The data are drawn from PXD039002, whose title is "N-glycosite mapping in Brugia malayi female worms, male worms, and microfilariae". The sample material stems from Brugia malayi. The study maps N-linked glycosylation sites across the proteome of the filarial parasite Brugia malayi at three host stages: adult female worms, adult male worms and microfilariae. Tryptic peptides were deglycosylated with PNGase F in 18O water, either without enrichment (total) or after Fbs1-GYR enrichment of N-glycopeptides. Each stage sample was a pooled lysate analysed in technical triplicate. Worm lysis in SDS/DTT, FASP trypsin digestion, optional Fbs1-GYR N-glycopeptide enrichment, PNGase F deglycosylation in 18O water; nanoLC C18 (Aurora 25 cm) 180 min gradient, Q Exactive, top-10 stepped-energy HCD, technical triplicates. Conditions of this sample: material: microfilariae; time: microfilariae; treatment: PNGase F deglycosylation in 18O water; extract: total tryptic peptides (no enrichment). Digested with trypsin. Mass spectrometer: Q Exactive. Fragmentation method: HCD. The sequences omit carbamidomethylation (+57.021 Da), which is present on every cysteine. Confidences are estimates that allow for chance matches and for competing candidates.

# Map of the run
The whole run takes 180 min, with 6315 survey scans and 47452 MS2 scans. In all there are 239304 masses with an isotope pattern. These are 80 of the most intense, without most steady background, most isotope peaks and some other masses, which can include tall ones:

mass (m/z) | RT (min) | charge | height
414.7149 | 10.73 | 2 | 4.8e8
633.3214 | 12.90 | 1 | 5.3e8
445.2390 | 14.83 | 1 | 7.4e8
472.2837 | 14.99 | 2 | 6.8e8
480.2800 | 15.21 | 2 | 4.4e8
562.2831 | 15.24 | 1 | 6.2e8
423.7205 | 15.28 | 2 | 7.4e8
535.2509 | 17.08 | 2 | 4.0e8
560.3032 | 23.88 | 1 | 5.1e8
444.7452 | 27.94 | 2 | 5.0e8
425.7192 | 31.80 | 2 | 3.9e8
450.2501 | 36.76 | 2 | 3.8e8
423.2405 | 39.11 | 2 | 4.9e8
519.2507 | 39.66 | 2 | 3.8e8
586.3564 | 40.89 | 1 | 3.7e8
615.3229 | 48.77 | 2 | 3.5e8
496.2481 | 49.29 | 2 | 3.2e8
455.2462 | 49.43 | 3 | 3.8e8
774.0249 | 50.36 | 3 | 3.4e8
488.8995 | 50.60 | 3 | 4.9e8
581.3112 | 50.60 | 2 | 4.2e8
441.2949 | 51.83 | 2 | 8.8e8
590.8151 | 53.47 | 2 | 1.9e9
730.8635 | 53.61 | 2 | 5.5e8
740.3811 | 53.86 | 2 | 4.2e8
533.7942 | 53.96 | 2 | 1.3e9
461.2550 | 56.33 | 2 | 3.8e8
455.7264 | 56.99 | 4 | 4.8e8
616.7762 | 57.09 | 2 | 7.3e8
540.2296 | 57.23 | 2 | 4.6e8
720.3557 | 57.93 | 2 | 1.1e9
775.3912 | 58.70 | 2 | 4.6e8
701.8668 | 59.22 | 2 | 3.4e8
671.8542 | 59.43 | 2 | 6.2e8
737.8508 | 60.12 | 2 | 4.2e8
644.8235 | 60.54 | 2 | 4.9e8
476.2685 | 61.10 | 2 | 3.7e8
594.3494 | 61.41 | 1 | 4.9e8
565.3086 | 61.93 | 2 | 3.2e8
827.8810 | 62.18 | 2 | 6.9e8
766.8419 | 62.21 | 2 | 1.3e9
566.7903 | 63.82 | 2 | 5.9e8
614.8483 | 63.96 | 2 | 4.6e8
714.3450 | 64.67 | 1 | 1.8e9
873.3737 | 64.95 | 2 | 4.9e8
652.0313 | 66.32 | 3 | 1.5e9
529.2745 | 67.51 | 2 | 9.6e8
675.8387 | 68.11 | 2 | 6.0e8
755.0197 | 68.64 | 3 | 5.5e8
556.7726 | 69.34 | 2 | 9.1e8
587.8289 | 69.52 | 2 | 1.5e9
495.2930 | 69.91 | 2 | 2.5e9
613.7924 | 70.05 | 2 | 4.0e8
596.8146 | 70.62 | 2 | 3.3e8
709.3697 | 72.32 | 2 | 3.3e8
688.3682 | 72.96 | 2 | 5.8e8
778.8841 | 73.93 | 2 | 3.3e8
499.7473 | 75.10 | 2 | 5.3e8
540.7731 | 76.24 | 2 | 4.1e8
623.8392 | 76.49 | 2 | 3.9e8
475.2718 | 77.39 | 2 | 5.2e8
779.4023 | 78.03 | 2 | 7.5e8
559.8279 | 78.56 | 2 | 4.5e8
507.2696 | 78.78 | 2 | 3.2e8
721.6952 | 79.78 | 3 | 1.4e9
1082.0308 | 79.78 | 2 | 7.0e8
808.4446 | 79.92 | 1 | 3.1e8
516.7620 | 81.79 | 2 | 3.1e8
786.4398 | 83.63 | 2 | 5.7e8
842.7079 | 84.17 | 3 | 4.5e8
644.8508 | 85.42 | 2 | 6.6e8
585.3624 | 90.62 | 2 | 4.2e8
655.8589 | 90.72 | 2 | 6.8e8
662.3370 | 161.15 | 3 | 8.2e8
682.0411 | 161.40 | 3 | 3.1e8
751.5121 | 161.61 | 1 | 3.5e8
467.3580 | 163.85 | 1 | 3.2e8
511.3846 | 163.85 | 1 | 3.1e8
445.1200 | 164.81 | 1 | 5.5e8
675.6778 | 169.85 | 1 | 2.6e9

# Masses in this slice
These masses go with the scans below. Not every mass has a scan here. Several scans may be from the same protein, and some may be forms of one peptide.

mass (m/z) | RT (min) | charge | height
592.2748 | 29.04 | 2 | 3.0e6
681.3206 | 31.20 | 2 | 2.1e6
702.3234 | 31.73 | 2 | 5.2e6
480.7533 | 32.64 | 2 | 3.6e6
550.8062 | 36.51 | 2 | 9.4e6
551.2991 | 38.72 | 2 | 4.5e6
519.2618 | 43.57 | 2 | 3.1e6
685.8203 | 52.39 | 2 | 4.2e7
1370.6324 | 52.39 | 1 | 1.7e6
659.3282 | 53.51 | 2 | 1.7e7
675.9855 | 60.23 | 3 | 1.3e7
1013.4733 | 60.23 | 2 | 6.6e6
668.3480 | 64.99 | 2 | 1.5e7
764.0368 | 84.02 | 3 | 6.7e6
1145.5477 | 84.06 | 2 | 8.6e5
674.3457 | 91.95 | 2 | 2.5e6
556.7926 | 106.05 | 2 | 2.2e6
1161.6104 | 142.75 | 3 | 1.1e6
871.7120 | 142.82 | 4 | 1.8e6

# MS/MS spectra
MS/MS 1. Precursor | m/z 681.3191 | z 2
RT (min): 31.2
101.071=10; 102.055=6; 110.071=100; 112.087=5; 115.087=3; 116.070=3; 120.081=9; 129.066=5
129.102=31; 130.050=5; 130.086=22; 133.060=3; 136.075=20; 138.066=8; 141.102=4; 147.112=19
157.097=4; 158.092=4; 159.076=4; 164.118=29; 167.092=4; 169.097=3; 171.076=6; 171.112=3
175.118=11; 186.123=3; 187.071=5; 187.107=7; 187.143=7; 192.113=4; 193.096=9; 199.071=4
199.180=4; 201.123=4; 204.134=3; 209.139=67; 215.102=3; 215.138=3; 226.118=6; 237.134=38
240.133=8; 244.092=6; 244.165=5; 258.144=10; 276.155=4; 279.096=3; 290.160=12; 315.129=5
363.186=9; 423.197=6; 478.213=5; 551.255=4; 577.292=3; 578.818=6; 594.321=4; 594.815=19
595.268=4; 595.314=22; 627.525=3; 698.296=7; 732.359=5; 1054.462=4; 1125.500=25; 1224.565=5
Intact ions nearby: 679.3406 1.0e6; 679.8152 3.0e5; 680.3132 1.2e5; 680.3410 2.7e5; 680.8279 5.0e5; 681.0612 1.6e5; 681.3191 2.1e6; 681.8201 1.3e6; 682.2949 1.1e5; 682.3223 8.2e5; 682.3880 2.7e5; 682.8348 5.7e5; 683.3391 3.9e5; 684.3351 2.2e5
Peptide candidates:
  HVADQLGYDSEK, very high
From: Eukaryotic translation initiation factor 2 subunit 1 (bma-eif-2alpha, A0A0H5S325)
Marked peaks: 147.112 [y1] | 276.155 [y2] | 363.186 [y3] | 478.213 [y4] | 698.296 [y6] | 1054.462 [y9] | 1125.500 [y10] | 1224.565 [y11] | 237.134 [b2] | 423.197 [b4] | 551.255 [b5] | 129.102 [y1-H2O] | 130.086 [y1-NH3] | 258.144 [y2-H2O] | 290.160 [b3-H2O] | 209.139 [a2] | 159.076 [int AD-CO] | 171.112 [int VA] | 187.071 [int AD] | 244.092 [int DQ] | 279.096 [int YD] | 315.129 [int ADQ] | 101.071 [Q immonium] | 102.055 [E immonium] | 110.071 [H immonium] | 136.075 [Y immonium]

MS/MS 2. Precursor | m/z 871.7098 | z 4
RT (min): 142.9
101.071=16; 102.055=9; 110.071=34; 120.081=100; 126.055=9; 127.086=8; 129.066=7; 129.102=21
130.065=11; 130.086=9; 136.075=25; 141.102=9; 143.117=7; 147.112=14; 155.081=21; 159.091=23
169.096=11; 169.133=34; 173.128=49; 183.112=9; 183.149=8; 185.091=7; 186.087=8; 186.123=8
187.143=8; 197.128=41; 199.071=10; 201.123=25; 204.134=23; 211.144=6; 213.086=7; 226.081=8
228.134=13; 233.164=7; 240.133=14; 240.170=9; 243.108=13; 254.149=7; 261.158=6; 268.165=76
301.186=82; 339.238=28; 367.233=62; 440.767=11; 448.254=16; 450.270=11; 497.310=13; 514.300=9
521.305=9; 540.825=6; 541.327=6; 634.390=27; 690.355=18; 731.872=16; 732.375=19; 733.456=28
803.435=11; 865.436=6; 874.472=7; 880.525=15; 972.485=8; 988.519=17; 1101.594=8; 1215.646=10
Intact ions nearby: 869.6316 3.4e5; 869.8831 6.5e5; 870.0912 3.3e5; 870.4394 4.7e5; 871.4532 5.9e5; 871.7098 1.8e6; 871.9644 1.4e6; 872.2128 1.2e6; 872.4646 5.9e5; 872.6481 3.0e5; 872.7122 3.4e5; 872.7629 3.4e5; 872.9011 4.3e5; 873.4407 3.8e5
Peptide candidates:
  TVPVAVPGIVFLSGGQSEEDATLNLNAINQFPGK via the M+1 peak, high
From: Fructose-bisphosphate aldolase (bma-aldo-1, A0A0H5S7G0)
Marked peaks: 147.112 [y1] | 204.134 [y2] | 301.186 [y3] | 448.254 [y4] | 690.355 [y6] | 803.435 [y7] | 874.472 [y8] | 988.519 [y9] | 1101.594 [y10] | 1215.646 [y11] | 201.123 [b2] | 129.102 [y1-H2O] | 130.086 [y1-NH3] | 186.123 [y2-H2O] | 183.112 [b2-H2O] | 450.270 [b5-H2O] | 173.128 [a2] | 243.108 [int GGQ] | 254.149 [int VPG] | 268.165 [int PVA] | 367.233 [int VPVA] | 514.300 [int PGIVF] | 521.305 [int PVAVPG] | 101.071 [Q immonium] | 102.055 [E immonium] | 120.081 [F immonium]

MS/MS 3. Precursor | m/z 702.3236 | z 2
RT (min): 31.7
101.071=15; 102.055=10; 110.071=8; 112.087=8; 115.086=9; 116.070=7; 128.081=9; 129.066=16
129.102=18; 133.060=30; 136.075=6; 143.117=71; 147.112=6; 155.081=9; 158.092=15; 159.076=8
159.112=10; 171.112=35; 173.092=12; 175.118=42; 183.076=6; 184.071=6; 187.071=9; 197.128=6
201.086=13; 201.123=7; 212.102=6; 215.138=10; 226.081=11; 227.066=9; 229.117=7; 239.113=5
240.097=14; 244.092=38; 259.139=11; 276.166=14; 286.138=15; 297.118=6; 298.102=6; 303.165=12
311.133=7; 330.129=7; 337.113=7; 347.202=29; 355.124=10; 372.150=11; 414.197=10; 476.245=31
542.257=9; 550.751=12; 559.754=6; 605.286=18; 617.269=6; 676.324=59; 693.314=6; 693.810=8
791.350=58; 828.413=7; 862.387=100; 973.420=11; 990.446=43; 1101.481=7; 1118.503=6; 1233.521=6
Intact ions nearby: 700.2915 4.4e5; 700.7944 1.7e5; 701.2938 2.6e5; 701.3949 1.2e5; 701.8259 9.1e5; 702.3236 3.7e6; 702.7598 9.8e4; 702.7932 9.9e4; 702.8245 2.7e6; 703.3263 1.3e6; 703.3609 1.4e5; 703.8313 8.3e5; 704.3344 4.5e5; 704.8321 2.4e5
Peptide candidates:
  GLDQQADAEEATR, very high
From: Eukaryotic translation initiation factor 2 subunit 1 (bma-eif-2alpha, A0A0H5S325)
Marked peaks: 175.118 [y1] | 276.166 [y2] | 347.202 [y3] | 476.245 [y4] | 605.286 [y5] | 676.324 [y6] | 791.350 [y7] | 862.387 [y8] | 990.446 [y9] | 1118.503 [y10] | 559.754 [y10++] | 1233.521 [y11] | 617.269 [y11++] | 171.112 [b2] | 286.138 [b3] | 414.197 [b4] | 542.257 [b5] | 158.092 [y1-NH3] | 259.139 [y2-NH3] | 973.420 [y9-NH3] | 1101.481 [y10-NH3] | 550.751 [y10-H2O++] | 143.117 [a2] | 693.314 [precursor-H2O++] | 693.810 [precursor-NH3++] | 155.081 [int AT-H2O] | 159.076 [int AD-CO] | 173.092 [int AT] | 183.076 [int AE-H2O] | 187.071 [int AD] | 201.086 [int AE] | 201.123 [int LD-CO] | 229.117 [int LD] | 244.092 [int DQ] | 330.129 [int AEE] | 372.150 [int DQQ] | 101.071 [Q immonium] | 102.055 [E immonium] | 112.087 [R-NH3 immonium]

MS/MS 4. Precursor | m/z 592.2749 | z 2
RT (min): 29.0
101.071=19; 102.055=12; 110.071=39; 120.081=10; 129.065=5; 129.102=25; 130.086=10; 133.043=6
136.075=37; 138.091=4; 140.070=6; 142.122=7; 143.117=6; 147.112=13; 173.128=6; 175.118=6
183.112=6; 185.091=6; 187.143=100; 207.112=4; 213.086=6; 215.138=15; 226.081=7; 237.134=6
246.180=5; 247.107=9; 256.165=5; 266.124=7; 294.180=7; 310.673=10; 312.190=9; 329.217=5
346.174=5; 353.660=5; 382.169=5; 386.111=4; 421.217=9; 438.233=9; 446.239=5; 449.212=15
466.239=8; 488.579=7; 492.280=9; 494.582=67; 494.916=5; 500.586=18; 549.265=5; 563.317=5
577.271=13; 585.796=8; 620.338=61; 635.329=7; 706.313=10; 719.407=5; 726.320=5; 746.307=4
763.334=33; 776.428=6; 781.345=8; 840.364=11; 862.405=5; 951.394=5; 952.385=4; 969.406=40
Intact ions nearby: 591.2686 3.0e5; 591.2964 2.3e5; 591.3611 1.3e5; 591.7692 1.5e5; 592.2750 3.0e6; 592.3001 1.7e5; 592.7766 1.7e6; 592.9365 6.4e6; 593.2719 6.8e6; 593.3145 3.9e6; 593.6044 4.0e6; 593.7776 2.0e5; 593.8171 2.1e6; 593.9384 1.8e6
Peptide candidates:
  TIENCQGSFK, very high
From: Eukaryotic translation initiation factor 2 subunit 1 (bma-eif-2alpha, A0A0H5S325)
Marked peaks: 147.112 [y1] | 294.180 [y2] | 438.233 [y4] | 726.320 [y6] | 840.364 [y7] | 969.406 [y8] | 215.138 [b2] | 746.307 [b6] | 129.102 [y1-H2O] | 130.086 [y1-NH3] | 549.265 [y5-NH3] | 951.394 [y8-H2O] | 952.385 [y8-NH3] | 187.143 [a2] | 101.071 [Q immonium] | 102.055 [E immonium] | 120.081 [F immonium] | 133.043 [C(cam) immonium]

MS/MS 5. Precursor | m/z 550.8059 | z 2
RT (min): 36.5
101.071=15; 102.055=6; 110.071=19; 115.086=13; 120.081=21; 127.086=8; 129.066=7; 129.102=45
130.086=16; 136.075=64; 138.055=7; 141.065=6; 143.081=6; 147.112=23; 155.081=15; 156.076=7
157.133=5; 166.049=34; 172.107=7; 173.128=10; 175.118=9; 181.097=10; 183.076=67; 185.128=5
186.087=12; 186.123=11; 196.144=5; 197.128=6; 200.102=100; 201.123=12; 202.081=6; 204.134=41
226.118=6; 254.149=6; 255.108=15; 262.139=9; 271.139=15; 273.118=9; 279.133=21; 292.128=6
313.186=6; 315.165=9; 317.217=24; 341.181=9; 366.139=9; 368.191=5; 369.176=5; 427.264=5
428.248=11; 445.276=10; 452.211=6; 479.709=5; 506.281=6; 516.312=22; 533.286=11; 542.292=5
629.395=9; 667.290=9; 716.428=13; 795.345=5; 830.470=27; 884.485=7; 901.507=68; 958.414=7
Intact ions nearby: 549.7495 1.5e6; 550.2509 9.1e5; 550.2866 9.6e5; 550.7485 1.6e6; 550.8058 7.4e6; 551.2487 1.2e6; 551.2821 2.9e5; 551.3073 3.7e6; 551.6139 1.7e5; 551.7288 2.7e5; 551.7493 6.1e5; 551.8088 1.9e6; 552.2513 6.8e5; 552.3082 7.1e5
Peptide candidates:
  AQANSLAQLGK, very high
From: Fructose-bisphosphate aldolase (bma-aldo-1, A0A0H5S7G0)
Marked peaks: 147.112 [y1] | 204.134 [y2] | 317.217 [y3] | 445.276 [y4] | 516.312 [y5] | 629.395 [y6] | 716.428 [y7] | 830.470 [y8] | 901.507 [y9] | 200.102 [b2] | 271.139 [b3] | 129.102 [y1-H2O] | 130.086 [y1-NH3] | 186.123 [y2-H2O] | 427.264 [y4-H2O] | 428.248 [y4-NH3] | 884.485 [y9-NH3] | 506.281 [y10-H2O++] | 183.076 [b2-NH3] | 172.107 [a2] | 542.292 [precursor-NH3++] | 157.133 [int LA-CO] | 173.128 [int SL-CO] | 185.128 [int LA] | 186.087 [int AN] | 201.123 [int SL] | 202.081 [int NS] | 255.108 [int ANS-H2O] | 273.118 [int ANS] | 313.186 [int LAQ] | 315.165 [int NSL] | 101.071 [Q immonium]

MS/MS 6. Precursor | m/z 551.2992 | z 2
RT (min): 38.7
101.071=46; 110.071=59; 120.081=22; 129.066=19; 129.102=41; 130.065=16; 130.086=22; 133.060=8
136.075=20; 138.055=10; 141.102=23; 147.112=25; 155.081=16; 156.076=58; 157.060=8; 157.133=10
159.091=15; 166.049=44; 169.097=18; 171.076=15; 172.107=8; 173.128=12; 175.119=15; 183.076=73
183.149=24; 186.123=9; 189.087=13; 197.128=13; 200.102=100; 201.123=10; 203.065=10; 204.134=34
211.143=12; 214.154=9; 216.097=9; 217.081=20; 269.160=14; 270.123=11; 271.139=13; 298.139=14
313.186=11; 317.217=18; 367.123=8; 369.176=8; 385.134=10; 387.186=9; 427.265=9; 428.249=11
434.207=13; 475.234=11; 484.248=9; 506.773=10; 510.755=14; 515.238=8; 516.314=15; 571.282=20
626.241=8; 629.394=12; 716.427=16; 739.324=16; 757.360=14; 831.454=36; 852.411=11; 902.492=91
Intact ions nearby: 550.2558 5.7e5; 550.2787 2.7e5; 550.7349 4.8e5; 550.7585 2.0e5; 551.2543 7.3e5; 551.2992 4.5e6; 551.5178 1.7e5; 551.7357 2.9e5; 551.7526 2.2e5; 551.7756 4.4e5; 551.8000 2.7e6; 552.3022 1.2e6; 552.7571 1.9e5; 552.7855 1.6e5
Relative to scan 5, the neutral mass is about 0.99 Da heavier. Recurring here: that scan's b2, b3, y1, y2, y3, y5, y6 and y7. Shifted by that mass: that scan's y8 to 831.454, y9 to 902.492.
Peptide candidates:
  AQAN(+0.98)SLAQLGK, very high
From: Fructose-bisphosphate aldolase (bma-aldo-1, A0A0H5S7G0)
Marked peaks: 147.112 [y1] | 204.134 [y2] | 317.217 [y3] | 516.314 [y5] | 629.394 [y6] | 716.427 [y7] | 831.454 [y8] | 902.492 [y9] | 200.102 [b2] | 271.139 [b3] | 129.102 [y1-H2O] | 130.086 [y1-NH3] | 186.123 [y2-H2O] | 427.265 [y4-H2O] | 428.249 [y4-NH3] | 506.773 [y10-H2O++] | 183.076 [b2-NH3] | 172.107 [a2] | 313.186 [int LAQ] | 387.186 [int AN(+0.98)SL] | 101.071 [Q immonium]

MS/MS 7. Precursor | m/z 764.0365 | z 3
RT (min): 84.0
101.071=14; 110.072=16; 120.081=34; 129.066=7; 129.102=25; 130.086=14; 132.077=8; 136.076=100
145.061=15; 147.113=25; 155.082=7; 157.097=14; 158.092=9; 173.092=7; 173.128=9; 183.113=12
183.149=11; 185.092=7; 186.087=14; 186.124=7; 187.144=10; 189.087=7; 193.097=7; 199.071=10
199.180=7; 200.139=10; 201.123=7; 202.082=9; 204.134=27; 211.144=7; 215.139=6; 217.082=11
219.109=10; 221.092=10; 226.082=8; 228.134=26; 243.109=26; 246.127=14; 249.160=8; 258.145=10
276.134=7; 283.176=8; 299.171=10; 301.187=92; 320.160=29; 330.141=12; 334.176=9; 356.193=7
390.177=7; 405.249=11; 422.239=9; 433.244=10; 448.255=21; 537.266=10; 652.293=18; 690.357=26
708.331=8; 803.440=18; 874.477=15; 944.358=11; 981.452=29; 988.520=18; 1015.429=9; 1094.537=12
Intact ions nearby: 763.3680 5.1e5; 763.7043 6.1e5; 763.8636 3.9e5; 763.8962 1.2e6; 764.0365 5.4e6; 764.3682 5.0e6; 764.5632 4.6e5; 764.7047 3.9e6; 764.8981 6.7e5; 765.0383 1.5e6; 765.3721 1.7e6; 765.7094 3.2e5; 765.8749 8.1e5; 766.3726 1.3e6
Peptide candidates:
  SGGQSEEDATLNLNAINQFPGK, very high
From: Fructose-bisphosphate aldolase (bma-aldo-1, A0A0H5S7G0)
Marked peaks: 147.113 [y1] | 204.134 [y2] | 301.187 [y3] | 448.255 [y4] | 690.357 [y6] | 803.440 [y7] | 874.477 [y8] | 988.520 [y9] | 145.061 [b2] | 202.082 [b3] | 330.141 [b4] | 129.102 [y1-H2O] | 130.086 [y1-NH3] | 186.124 [y2-H2O] | 283.176 [y3-H2O] | 944.358 [b10-H2O] | 243.109 [int GGQ] | 299.171 [int LNA] | 356.193 [int INQ] | 390.177 [int NQF] | 101.071 [Q immonium] | 120.081 [F immonium]

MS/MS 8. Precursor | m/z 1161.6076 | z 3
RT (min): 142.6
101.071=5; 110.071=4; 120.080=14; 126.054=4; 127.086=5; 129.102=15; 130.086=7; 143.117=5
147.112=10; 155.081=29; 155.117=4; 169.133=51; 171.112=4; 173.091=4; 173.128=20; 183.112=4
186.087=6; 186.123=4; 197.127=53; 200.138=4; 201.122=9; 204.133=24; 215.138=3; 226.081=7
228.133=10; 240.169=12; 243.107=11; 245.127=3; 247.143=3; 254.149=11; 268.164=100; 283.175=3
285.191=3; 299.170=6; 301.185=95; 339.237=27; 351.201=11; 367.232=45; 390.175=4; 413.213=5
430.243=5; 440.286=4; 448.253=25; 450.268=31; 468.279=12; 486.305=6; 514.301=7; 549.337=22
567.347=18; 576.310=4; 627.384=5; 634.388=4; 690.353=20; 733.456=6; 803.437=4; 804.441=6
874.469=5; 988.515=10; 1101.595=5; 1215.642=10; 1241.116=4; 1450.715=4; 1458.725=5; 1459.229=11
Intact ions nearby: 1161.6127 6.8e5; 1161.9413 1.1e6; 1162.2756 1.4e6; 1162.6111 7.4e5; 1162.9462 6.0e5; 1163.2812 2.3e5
Relative to scan 7, this peptide measures about 1192.71 Da heavier. Recurring here: scan 7's y1, y2, y3, y4, y6, y7, y8 and y9.
Peptide candidates:
  TVPVAVPGIVFLSGGQSEEDATLNLNAINQFPGK, high
From: Fructose-bisphosphate aldolase (bma-aldo-1, A0A0H5S7G0)
Marked peaks: 147.112 [y1] | 204.133 [y2] | 301.185 [y3] | 448.253 [y4] | 576.310 [y5] | 690.353 [y6] | 803.437 [y7] | 874.469 [y8] | 988.515 [y9] | 1101.595 [y10] | 1215.642 [y11] | 1458.725 [y28++] | 201.122 [b2] | 468.279 [b5] | 567.347 [b6] | 129.102 [y1-H2O] | 130.086 [y1-NH3] | 186.123 [y2-H2O] | 283.175 [y3-H2O] | 430.243 [y4-H2O] | 183.112 [b2-H2O] | 450.268 [b5-H2O] | 549.337 [b6-H2O] | 173.128 [a2] | 440.286 [a5] | 127.086 [int PG-CO] | 143.117 [int VA-CO] | 155.081 [int PG] | 169.133 [int VP-CO] | 171.112 [int VA] | 173.091 [int AT] | 186.087 [int GQ] | 197.127 [int VP] | 200.138 [int LN-CO] | 215.138 [int TL] | 228.133 [int LN] | 243.107 [int NQ] | 245.127 [int FP] | 247.143 [int VF] | 254.149 [int VPG] | 268.164 [int PVA] | 299.170 [int LNA] | 367.232 [int VPVA] | 390.175 [int NQF] | 413.213 [int NLNA] | 514.301 [int PGIVF] | 627.384 [int PGIVFL] | 101.071 [Q immonium] | 120.080 [F immonium] | 1459.229 [y28++ 13C]

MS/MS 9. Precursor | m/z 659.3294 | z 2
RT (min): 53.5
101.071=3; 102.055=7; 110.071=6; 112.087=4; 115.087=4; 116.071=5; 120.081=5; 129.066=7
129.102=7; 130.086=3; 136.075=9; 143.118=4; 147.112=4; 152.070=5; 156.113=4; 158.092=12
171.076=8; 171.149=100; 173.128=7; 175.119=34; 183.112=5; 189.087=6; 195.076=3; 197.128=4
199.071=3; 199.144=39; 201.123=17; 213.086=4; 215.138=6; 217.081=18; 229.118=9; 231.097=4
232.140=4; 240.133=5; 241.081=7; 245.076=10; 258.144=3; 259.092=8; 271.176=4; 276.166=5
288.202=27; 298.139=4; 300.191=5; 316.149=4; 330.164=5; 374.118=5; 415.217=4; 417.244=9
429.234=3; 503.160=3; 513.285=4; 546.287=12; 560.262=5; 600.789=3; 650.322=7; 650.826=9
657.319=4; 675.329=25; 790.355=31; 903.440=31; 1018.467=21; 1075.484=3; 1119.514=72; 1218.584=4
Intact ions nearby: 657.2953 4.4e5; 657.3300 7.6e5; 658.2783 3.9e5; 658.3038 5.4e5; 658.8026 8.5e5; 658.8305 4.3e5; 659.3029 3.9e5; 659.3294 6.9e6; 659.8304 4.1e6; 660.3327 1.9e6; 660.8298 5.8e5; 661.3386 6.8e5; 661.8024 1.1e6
Peptide candidates:
  VVTDLDEEEIR, very high
From: Eukaryotic translation initiation factor 2 subunit 1 (bma-eif-2alpha, A0A0H5S325)
Marked peaks: 175.119 [y1] | 288.202 [y2] | 417.244 [y3] | 546.287 [y4] | 675.329 [y5] | 790.355 [y6] | 903.440 [y7] | 1018.467 [y8] | 1119.514 [y9] | 560.262 [y9++] | 1218.584 [y10] | 199.144 [b2] | 300.191 [b3] | 415.217 [b4] | 158.092 [y1-NH3] | 271.176 [y2-NH3] | 657.319 [y5-H2O] | 600.789 [y10-H2O++] | 171.149 [a2] | 650.322 [precursor-H2O++] | 173.128 [int VT-CO] | 183.112 [int VT-H2O] | 189.087 [int TD-CO] | 199.071 [int TD-H2O] | 201.123 [int VT] | 217.081 [int TD] | 229.118 [int DL] | 231.097 [int EE-CO] | 241.081 [int EE-H2O] | 245.076 [int DE] | 259.092 [int EE] | 298.139 [int VTD-H2O] | 316.149 [int VTD] | 330.164 [int TDL] | 374.118 [int DEE] | 429.234 [int VTDL] | 503.160 [int DEEE] | 102.055 [E immonium] | 112.087 [R-NH3 immonium] | 650.826 [precursor-H2O++ 13C]

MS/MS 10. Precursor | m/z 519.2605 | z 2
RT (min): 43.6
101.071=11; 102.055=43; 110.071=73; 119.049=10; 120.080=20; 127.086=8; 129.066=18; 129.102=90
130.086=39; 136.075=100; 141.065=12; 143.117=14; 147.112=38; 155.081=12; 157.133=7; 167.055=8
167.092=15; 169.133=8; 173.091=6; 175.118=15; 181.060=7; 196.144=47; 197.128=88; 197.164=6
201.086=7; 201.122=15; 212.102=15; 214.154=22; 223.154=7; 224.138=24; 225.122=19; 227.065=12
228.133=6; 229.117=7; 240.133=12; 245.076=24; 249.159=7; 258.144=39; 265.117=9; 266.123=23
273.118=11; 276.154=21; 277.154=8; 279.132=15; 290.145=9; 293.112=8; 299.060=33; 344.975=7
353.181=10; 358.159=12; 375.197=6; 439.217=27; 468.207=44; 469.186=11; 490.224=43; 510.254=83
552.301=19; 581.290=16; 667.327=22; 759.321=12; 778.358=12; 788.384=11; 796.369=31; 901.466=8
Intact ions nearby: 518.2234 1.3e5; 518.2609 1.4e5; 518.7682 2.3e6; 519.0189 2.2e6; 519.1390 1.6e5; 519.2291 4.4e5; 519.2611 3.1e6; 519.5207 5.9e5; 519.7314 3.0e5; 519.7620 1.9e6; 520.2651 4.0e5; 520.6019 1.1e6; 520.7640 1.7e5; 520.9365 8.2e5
Peptide candidates:
  QLEDLYEK, very high
From: Eukaryotic translation initiation factor 2 subunit 1 (bma-eif-2alpha, A0A0H5S325)
Marked peaks: 147.112 [y1] | 276.154 [y2] | 439.217 [y3] | 552.301 [y4] | 667.327 [y5] | 796.369 [y6] | 129.102 [y1-H2O] | 130.086 [y1-NH3] | 258.144 [y2-H2O] | 778.358 [y6-H2O] | 224.138 [b2-H2O] | 225.122 [b2-NH3] | 353.181 [b3-H2O] | 468.207 [b4-H2O] | 581.290 [b5-H2O] | 101.071 [a1] | 214.154 [a2] | 510.254 [precursor-H2O++] | 201.122 [int DL-CO] | 227.065 [int ED-H2O] | 229.117 [int DL] | 245.076 [int ED] | 249.159 [int LY-CO] | 265.117 [int YE-CO] | 277.154 [int LY] | 293.112 [int YE] | 358.159 [int LED] | 102.055 [E immonium] | 136.075 [Y immonium]

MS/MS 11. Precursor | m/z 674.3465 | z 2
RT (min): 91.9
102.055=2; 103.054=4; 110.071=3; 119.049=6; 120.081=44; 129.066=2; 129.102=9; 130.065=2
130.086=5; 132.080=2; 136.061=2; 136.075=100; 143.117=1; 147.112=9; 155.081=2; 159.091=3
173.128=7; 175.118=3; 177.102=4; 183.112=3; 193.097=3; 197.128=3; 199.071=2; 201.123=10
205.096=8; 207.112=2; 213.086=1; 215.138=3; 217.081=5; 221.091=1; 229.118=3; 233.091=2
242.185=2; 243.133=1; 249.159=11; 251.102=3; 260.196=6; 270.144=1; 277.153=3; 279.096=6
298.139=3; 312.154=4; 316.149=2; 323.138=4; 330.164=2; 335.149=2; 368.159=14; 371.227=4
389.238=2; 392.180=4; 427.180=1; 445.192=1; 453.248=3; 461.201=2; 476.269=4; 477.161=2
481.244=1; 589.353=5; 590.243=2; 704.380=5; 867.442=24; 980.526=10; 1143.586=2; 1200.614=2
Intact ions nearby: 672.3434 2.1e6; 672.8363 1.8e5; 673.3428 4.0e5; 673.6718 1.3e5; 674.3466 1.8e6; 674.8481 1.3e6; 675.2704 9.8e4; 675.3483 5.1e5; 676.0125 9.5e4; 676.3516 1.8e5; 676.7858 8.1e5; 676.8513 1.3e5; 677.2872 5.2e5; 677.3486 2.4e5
Peptide candidates:
  FGYIYDLSEIK, very high
From: Bm7167, isoform e (Bm7167, A0A1I9G1L6)
Marked peaks: 147.112 [y1] | 260.196 [y2] | 389.238 [y3] | 476.269 [y4] | 589.353 [y5] | 704.380 [y6] | 867.442 [y7] | 980.526 [y8] | 1143.586 [y9] | 1200.614 [y10] | 205.096 [b2] | 368.159 [b3] | 481.244 [b4] | 129.102 [y1-H2O] | 130.086 [y1-NH3] | 242.185 [y2-H2O] | 371.227 [y3-H2O] | 177.102 [a2] | 453.248 [a4] | 173.128 [int LS-CO] | 183.112 [int LS-H2O] | 193.097 [int GY-CO] | 199.071 [int SE-H2O] | 201.123 [int LS] | 215.138 [int EI-CO] | 217.081 [int SE] | 221.091 [int GY] | 229.118 [int DL] | 243.133 [int EI] | 249.159 [int YI-CO] | 251.102 [int YD-CO] | 277.153 [int YI] | 279.096 [int YD] | 298.139 [int DLS-H2O] | 312.154 [int LSE-H2O] | 316.149 [int DLS] | 330.164 [int LSE] | 392.180 [int IYD] | 445.192 [int DLSE] | 102.055 [E immonium] | 120.081 [F immonium] | 136.075 [Y immonium]

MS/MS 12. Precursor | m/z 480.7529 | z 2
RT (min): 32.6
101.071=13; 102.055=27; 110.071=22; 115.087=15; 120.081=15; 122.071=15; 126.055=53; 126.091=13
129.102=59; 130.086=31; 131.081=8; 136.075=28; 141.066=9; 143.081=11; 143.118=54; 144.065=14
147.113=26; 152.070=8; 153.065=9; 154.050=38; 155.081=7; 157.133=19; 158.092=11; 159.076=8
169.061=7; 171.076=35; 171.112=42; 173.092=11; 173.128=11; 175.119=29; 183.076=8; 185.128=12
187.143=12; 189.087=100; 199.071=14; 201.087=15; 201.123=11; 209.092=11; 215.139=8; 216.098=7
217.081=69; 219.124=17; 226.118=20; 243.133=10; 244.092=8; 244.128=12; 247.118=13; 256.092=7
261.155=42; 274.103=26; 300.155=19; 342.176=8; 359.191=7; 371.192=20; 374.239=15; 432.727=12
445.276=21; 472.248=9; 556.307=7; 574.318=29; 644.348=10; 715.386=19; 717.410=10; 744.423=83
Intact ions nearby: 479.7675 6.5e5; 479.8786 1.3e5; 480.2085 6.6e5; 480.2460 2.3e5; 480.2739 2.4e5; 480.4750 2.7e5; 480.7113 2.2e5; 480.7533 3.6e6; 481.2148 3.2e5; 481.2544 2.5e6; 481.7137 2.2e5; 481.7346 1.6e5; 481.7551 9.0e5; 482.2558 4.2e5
Peptide candidates:
  SEGLEAINK, very high
From: Eukaryotic translation initiation factor 2 subunit 1 (bma-eif-2alpha, A0A0H5S325)
Marked peaks: 147.113 [y1] | 261.155 [y2] | 374.239 [y3] | 445.276 [y4] | 574.318 [y5] | 744.423 [y7] | 217.081 [b2] | 274.103 [b3] | 129.102 [y1-H2O] | 130.086 [y1-NH3] | 244.128 [y2-NH3] | 556.307 [y5-H2O] | 199.071 [b2-H2O] | 256.092 [b3-H2O] | 189.087 [a2] | 300.155 [int EGL] | 371.192 [int GLEA] | 102.055 [E immonium]

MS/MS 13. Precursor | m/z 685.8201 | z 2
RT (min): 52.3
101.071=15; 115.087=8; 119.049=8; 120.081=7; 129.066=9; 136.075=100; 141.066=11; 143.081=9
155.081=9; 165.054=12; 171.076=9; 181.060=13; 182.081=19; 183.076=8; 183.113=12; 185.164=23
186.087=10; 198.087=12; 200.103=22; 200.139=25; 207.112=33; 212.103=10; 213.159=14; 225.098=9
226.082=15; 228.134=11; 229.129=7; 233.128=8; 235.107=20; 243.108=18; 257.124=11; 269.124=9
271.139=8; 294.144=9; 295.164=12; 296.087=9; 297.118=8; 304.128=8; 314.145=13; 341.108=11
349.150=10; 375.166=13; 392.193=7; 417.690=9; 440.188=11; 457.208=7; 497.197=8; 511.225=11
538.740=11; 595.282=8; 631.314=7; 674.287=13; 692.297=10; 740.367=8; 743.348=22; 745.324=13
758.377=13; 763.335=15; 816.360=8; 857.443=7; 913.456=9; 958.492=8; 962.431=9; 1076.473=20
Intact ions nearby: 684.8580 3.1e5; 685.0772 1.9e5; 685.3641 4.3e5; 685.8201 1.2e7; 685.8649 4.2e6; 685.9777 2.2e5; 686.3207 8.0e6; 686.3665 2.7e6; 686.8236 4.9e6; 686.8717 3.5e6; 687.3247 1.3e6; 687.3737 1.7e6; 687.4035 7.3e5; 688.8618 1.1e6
Peptide candidates:
  YAGGAGSGAAAQNLY, very high
From: Fructose-bisphosphate aldolase (bma-aldo-1, A0A0H5S7G0)
Marked peaks: 182.081 [y1] | 295.164 [y2] | 235.107 [b2] | 349.150 [b4] | 692.297 [b9] | 763.335 [b10] | 962.431 [b12] | 1076.473 [b13] | 674.287 [b9-H2O] | 745.324 [b10-H2O] | 816.360 [b11-H2O] | 207.112 [a2] | 186.087 [int AGG] | 200.103 [int GAA] | 243.108 [int GGAG] | 257.124 [int AGGA] | 271.139 [int AAQ] | 314.145 [int AQN] | 101.071 [Q immonium] | 136.075 [Y immonium]

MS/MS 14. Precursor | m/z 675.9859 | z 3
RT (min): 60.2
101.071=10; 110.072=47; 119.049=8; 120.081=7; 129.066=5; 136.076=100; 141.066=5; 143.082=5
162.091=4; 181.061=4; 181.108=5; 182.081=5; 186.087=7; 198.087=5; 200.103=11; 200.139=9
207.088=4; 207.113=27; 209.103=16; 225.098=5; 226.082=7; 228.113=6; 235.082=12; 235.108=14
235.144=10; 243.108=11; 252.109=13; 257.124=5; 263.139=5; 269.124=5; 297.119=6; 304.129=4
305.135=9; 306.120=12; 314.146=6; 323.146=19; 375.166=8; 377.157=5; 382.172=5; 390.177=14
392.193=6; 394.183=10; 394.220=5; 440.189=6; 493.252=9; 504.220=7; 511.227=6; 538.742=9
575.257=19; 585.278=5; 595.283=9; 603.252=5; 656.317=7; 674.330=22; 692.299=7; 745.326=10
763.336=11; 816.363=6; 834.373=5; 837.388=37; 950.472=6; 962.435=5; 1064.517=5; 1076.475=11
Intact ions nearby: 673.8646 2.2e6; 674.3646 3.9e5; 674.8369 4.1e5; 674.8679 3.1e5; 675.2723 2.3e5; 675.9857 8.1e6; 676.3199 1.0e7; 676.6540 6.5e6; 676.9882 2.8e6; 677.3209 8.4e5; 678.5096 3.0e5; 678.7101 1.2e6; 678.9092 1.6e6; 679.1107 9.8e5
Relative to scan 13, the neutral mass is about 655.31 Da heavier. The peaks in common include that scan's b2, b9, b10, b12, b13 and y1. Moved by the same mass: scan 13's y2 to 950.472 (y8 here).
Peptide candidates:
  YAGGAGSGAAAQNLYVANHAY, very high
From: Fructose-bisphosphate aldolase (bma-aldo-1, A0A0H5S7G0)
Marked peaks: 182.081 [y1] | 390.177 [y3] | 504.220 [y4] | 575.257 [y5] | 674.330 [y6] | 837.388 [y7] | 950.472 [y8] | 1064.517 [y9] | 235.108 [b2] | 692.299 [b9] | 763.336 [b10] | 834.373 [b11] | 962.435 [b12] | 1076.475 [b13] | 603.252 [b8-H2O] | 745.326 [b10-H2O] | 816.363 [b11-H2O] | 207.113 [a2] | 129.066 [int AG] | 143.082 [int AA] | 181.108 [int HA-CO] | 186.087 [int AN] | 200.103 [int AQ] | 209.103 [int HA] | 235.144 [int YV-CO] | 243.108 [int QN] | 252.109 [int NH] | 257.124 [int AGGA] | 263.139 [int YV] | 314.146 [int AQN] | 323.146 [int ANH] | 394.183 [int ANHA] | 101.071 [Q immonium] | 110.072 [H immonium] | 136.076 [Y immonium]

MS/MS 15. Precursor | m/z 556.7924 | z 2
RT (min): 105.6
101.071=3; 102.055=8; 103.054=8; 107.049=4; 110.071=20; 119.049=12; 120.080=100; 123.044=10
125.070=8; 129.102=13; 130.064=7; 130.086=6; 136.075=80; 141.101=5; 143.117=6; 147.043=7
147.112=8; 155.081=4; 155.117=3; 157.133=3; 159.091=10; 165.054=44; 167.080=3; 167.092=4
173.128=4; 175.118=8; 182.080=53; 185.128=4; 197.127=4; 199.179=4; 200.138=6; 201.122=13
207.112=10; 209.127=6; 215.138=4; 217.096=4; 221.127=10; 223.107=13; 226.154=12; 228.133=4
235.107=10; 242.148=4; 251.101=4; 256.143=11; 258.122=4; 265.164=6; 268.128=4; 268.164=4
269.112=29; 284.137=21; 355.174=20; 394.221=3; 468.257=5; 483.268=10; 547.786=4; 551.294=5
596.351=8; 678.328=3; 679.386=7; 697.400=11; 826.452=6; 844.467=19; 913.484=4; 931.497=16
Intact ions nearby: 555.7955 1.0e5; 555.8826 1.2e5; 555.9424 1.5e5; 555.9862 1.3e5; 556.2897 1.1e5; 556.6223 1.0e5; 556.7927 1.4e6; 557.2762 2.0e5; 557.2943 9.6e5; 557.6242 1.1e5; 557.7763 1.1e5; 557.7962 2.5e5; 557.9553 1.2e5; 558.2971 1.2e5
Peptide candidates:
  KPWALTFSY, very high
From: Fructose-bisphosphate aldolase (bma-aldo-1, A0A0H5S7G0)
Marked peaks: 182.080 [y1] | 269.112 [y2] | 226.154 [b2] | 483.268 [b4] | 596.351 [b5] | 697.400 [b6] | 844.467 [b7] | 931.497 [b8] | 251.101 [y2-H2O] | 209.127 [b2-NH3] | 394.221 [b3-H2O] | 679.386 [b6-H2O] | 826.452 [b7-H2O] | 913.484 [b8-H2O] | 547.786 [precursor-H2O++] | 157.133 [int AL-CO] | 185.128 [int AL] | 197.127 [int LT-H2O] | 207.112 [int FS-CO] | 215.138 [int LT] | 217.096 [int FS-H2O] | 235.107 [int FS] | 256.143 [int PW-CO] | 258.122 [int WA] | 284.137 [int PW] | 355.174 [int PWA] | 468.257 [int PWAL] | 120.080 [F immonium] | 136.075 [Y immonium] | 159.091 [W immonium]

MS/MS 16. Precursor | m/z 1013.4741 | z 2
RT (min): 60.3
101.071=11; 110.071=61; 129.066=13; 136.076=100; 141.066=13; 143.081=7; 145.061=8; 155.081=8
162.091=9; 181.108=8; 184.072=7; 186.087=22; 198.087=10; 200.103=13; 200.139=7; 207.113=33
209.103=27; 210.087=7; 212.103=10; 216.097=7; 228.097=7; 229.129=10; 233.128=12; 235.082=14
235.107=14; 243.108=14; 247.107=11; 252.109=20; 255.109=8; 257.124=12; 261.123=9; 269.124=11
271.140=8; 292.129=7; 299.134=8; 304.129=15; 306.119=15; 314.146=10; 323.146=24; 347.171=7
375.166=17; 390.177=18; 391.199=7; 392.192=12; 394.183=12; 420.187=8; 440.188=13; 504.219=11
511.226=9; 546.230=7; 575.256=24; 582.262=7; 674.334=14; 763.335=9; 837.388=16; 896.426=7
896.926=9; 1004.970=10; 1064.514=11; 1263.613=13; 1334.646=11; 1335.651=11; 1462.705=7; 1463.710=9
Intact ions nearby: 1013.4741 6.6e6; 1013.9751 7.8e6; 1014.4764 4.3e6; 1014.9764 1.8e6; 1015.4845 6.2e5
Same neutral mass as scan 14, in a different charge state and at about the same time. Shared peaks include that scan's b2, b10, y3, y4, y5, y7 and y9.
Peptide candidates:
  YAGGAGSGAAAQNLYVANHAY, very high
From: Fructose-bisphosphate aldolase (bma-aldo-1, A0A0H5S7G0)
Marked peaks: 390.177 [y3] | 504.219 [y4] | 575.256 [y5] | 837.388 [y7] | 1064.514 [y9] | 1263.613 [y11] | 1334.646 [y12] | 1462.705 [y14] | 896.426 [y19++] | 235.107 [b2] | 292.129 [b3] | 420.187 [b5] | 763.335 [b10] | 546.230 [b7-H2O] | 207.113 [a2] | 392.192 [a5] | 129.066 [int AG] | 143.081 [int AA] | 145.061 [int GS] | 181.108 [int HA-CO] | 186.087 [int AN] | 198.087 [int AGS-H2O] | 200.103 [int AQ] | 209.103 [int HA] | 216.097 [int AGS] | 243.108 [int QN] | 252.109 [int NH] | 257.124 [int AGGA] | 271.140 [int AAQ] | 314.146 [int AQN] | 323.146 [int ANH] | 391.199 [int NLY] | 394.183 [int ANHA] | 101.071 [Q immonium] | 110.071 [H immonium] | 136.076 [Y immonium] | 896.926 [y19++ 13C] | 1335.651 [y12 13C] | 1463.710 [y14 13C]

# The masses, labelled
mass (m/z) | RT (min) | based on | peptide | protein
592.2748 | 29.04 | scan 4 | TIENCQGSFK | bma-eif-2alpha
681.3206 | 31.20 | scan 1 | HVADQLGYDSEK | bma-eif-2alpha
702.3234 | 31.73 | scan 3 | GLDQQADAEEATR | bma-eif-2alpha
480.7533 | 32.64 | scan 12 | SEGLEAINK | bma-eif-2alpha
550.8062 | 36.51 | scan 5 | AQANSLAQLGK | bma-aldo-1
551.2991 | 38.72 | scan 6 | AQAN(+0.98)SLAQLGK | bma-aldo-1
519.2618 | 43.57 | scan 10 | QLEDLYEK | bma-eif-2alpha
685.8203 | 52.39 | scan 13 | YAGGAGSGAAAQNLY | bma-aldo-1
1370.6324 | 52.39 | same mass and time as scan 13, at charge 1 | YAGGAGSGAAAQNLY | bma-aldo-1
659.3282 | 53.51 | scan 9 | VVTDLDEEEIR | bma-eif-2alpha
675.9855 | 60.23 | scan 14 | YAGGAGSGAAAQNLYVANHAY | bma-aldo-1
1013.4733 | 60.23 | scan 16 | YAGGAGSGAAAQNLYVANHAY | bma-aldo-1
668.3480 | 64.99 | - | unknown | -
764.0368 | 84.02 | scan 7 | SGGQSEEDATLNLNAINQFPGK | bma-aldo-1
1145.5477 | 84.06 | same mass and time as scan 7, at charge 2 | SGGQSEEDATLNLNAINQFPGK | bma-aldo-1
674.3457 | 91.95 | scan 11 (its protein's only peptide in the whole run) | FGYIYDLSEIK | Bm7167, isoform e (A0A1I9G1L6) (rests on one peptide)
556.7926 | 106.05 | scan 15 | KPWALTFSY | bma-aldo-1
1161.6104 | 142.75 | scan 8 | TVPVAVPGIVFLSGGQSEEDATLNLNAINQFPGK | bma-aldo-1
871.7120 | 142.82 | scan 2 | TVPVAVPGIVFLSGGQSEEDATLNLNAINQFPGK via the M+1 peak | bma-aldo-1

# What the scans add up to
- Scans 1, 3, 4, 9, 10 and 12: 6 peptides of Eukaryotic translation initiation factor 2 subunit 1 (bma-eif-2alpha, A0A0H5S325). These scans cover residues 113-132, 243-251, 259-268, 275-285 and 314-326 of its 339 residues.
- Scans 2, 5, 6, 7, 8, 13, 14, 15 and 16: 6 peptides of Fructose-bisphosphate aldolase (bma-aldo-1, A0A0H5S7G0). These scans cover residues 260-302 and 332-363 of its 363 residues.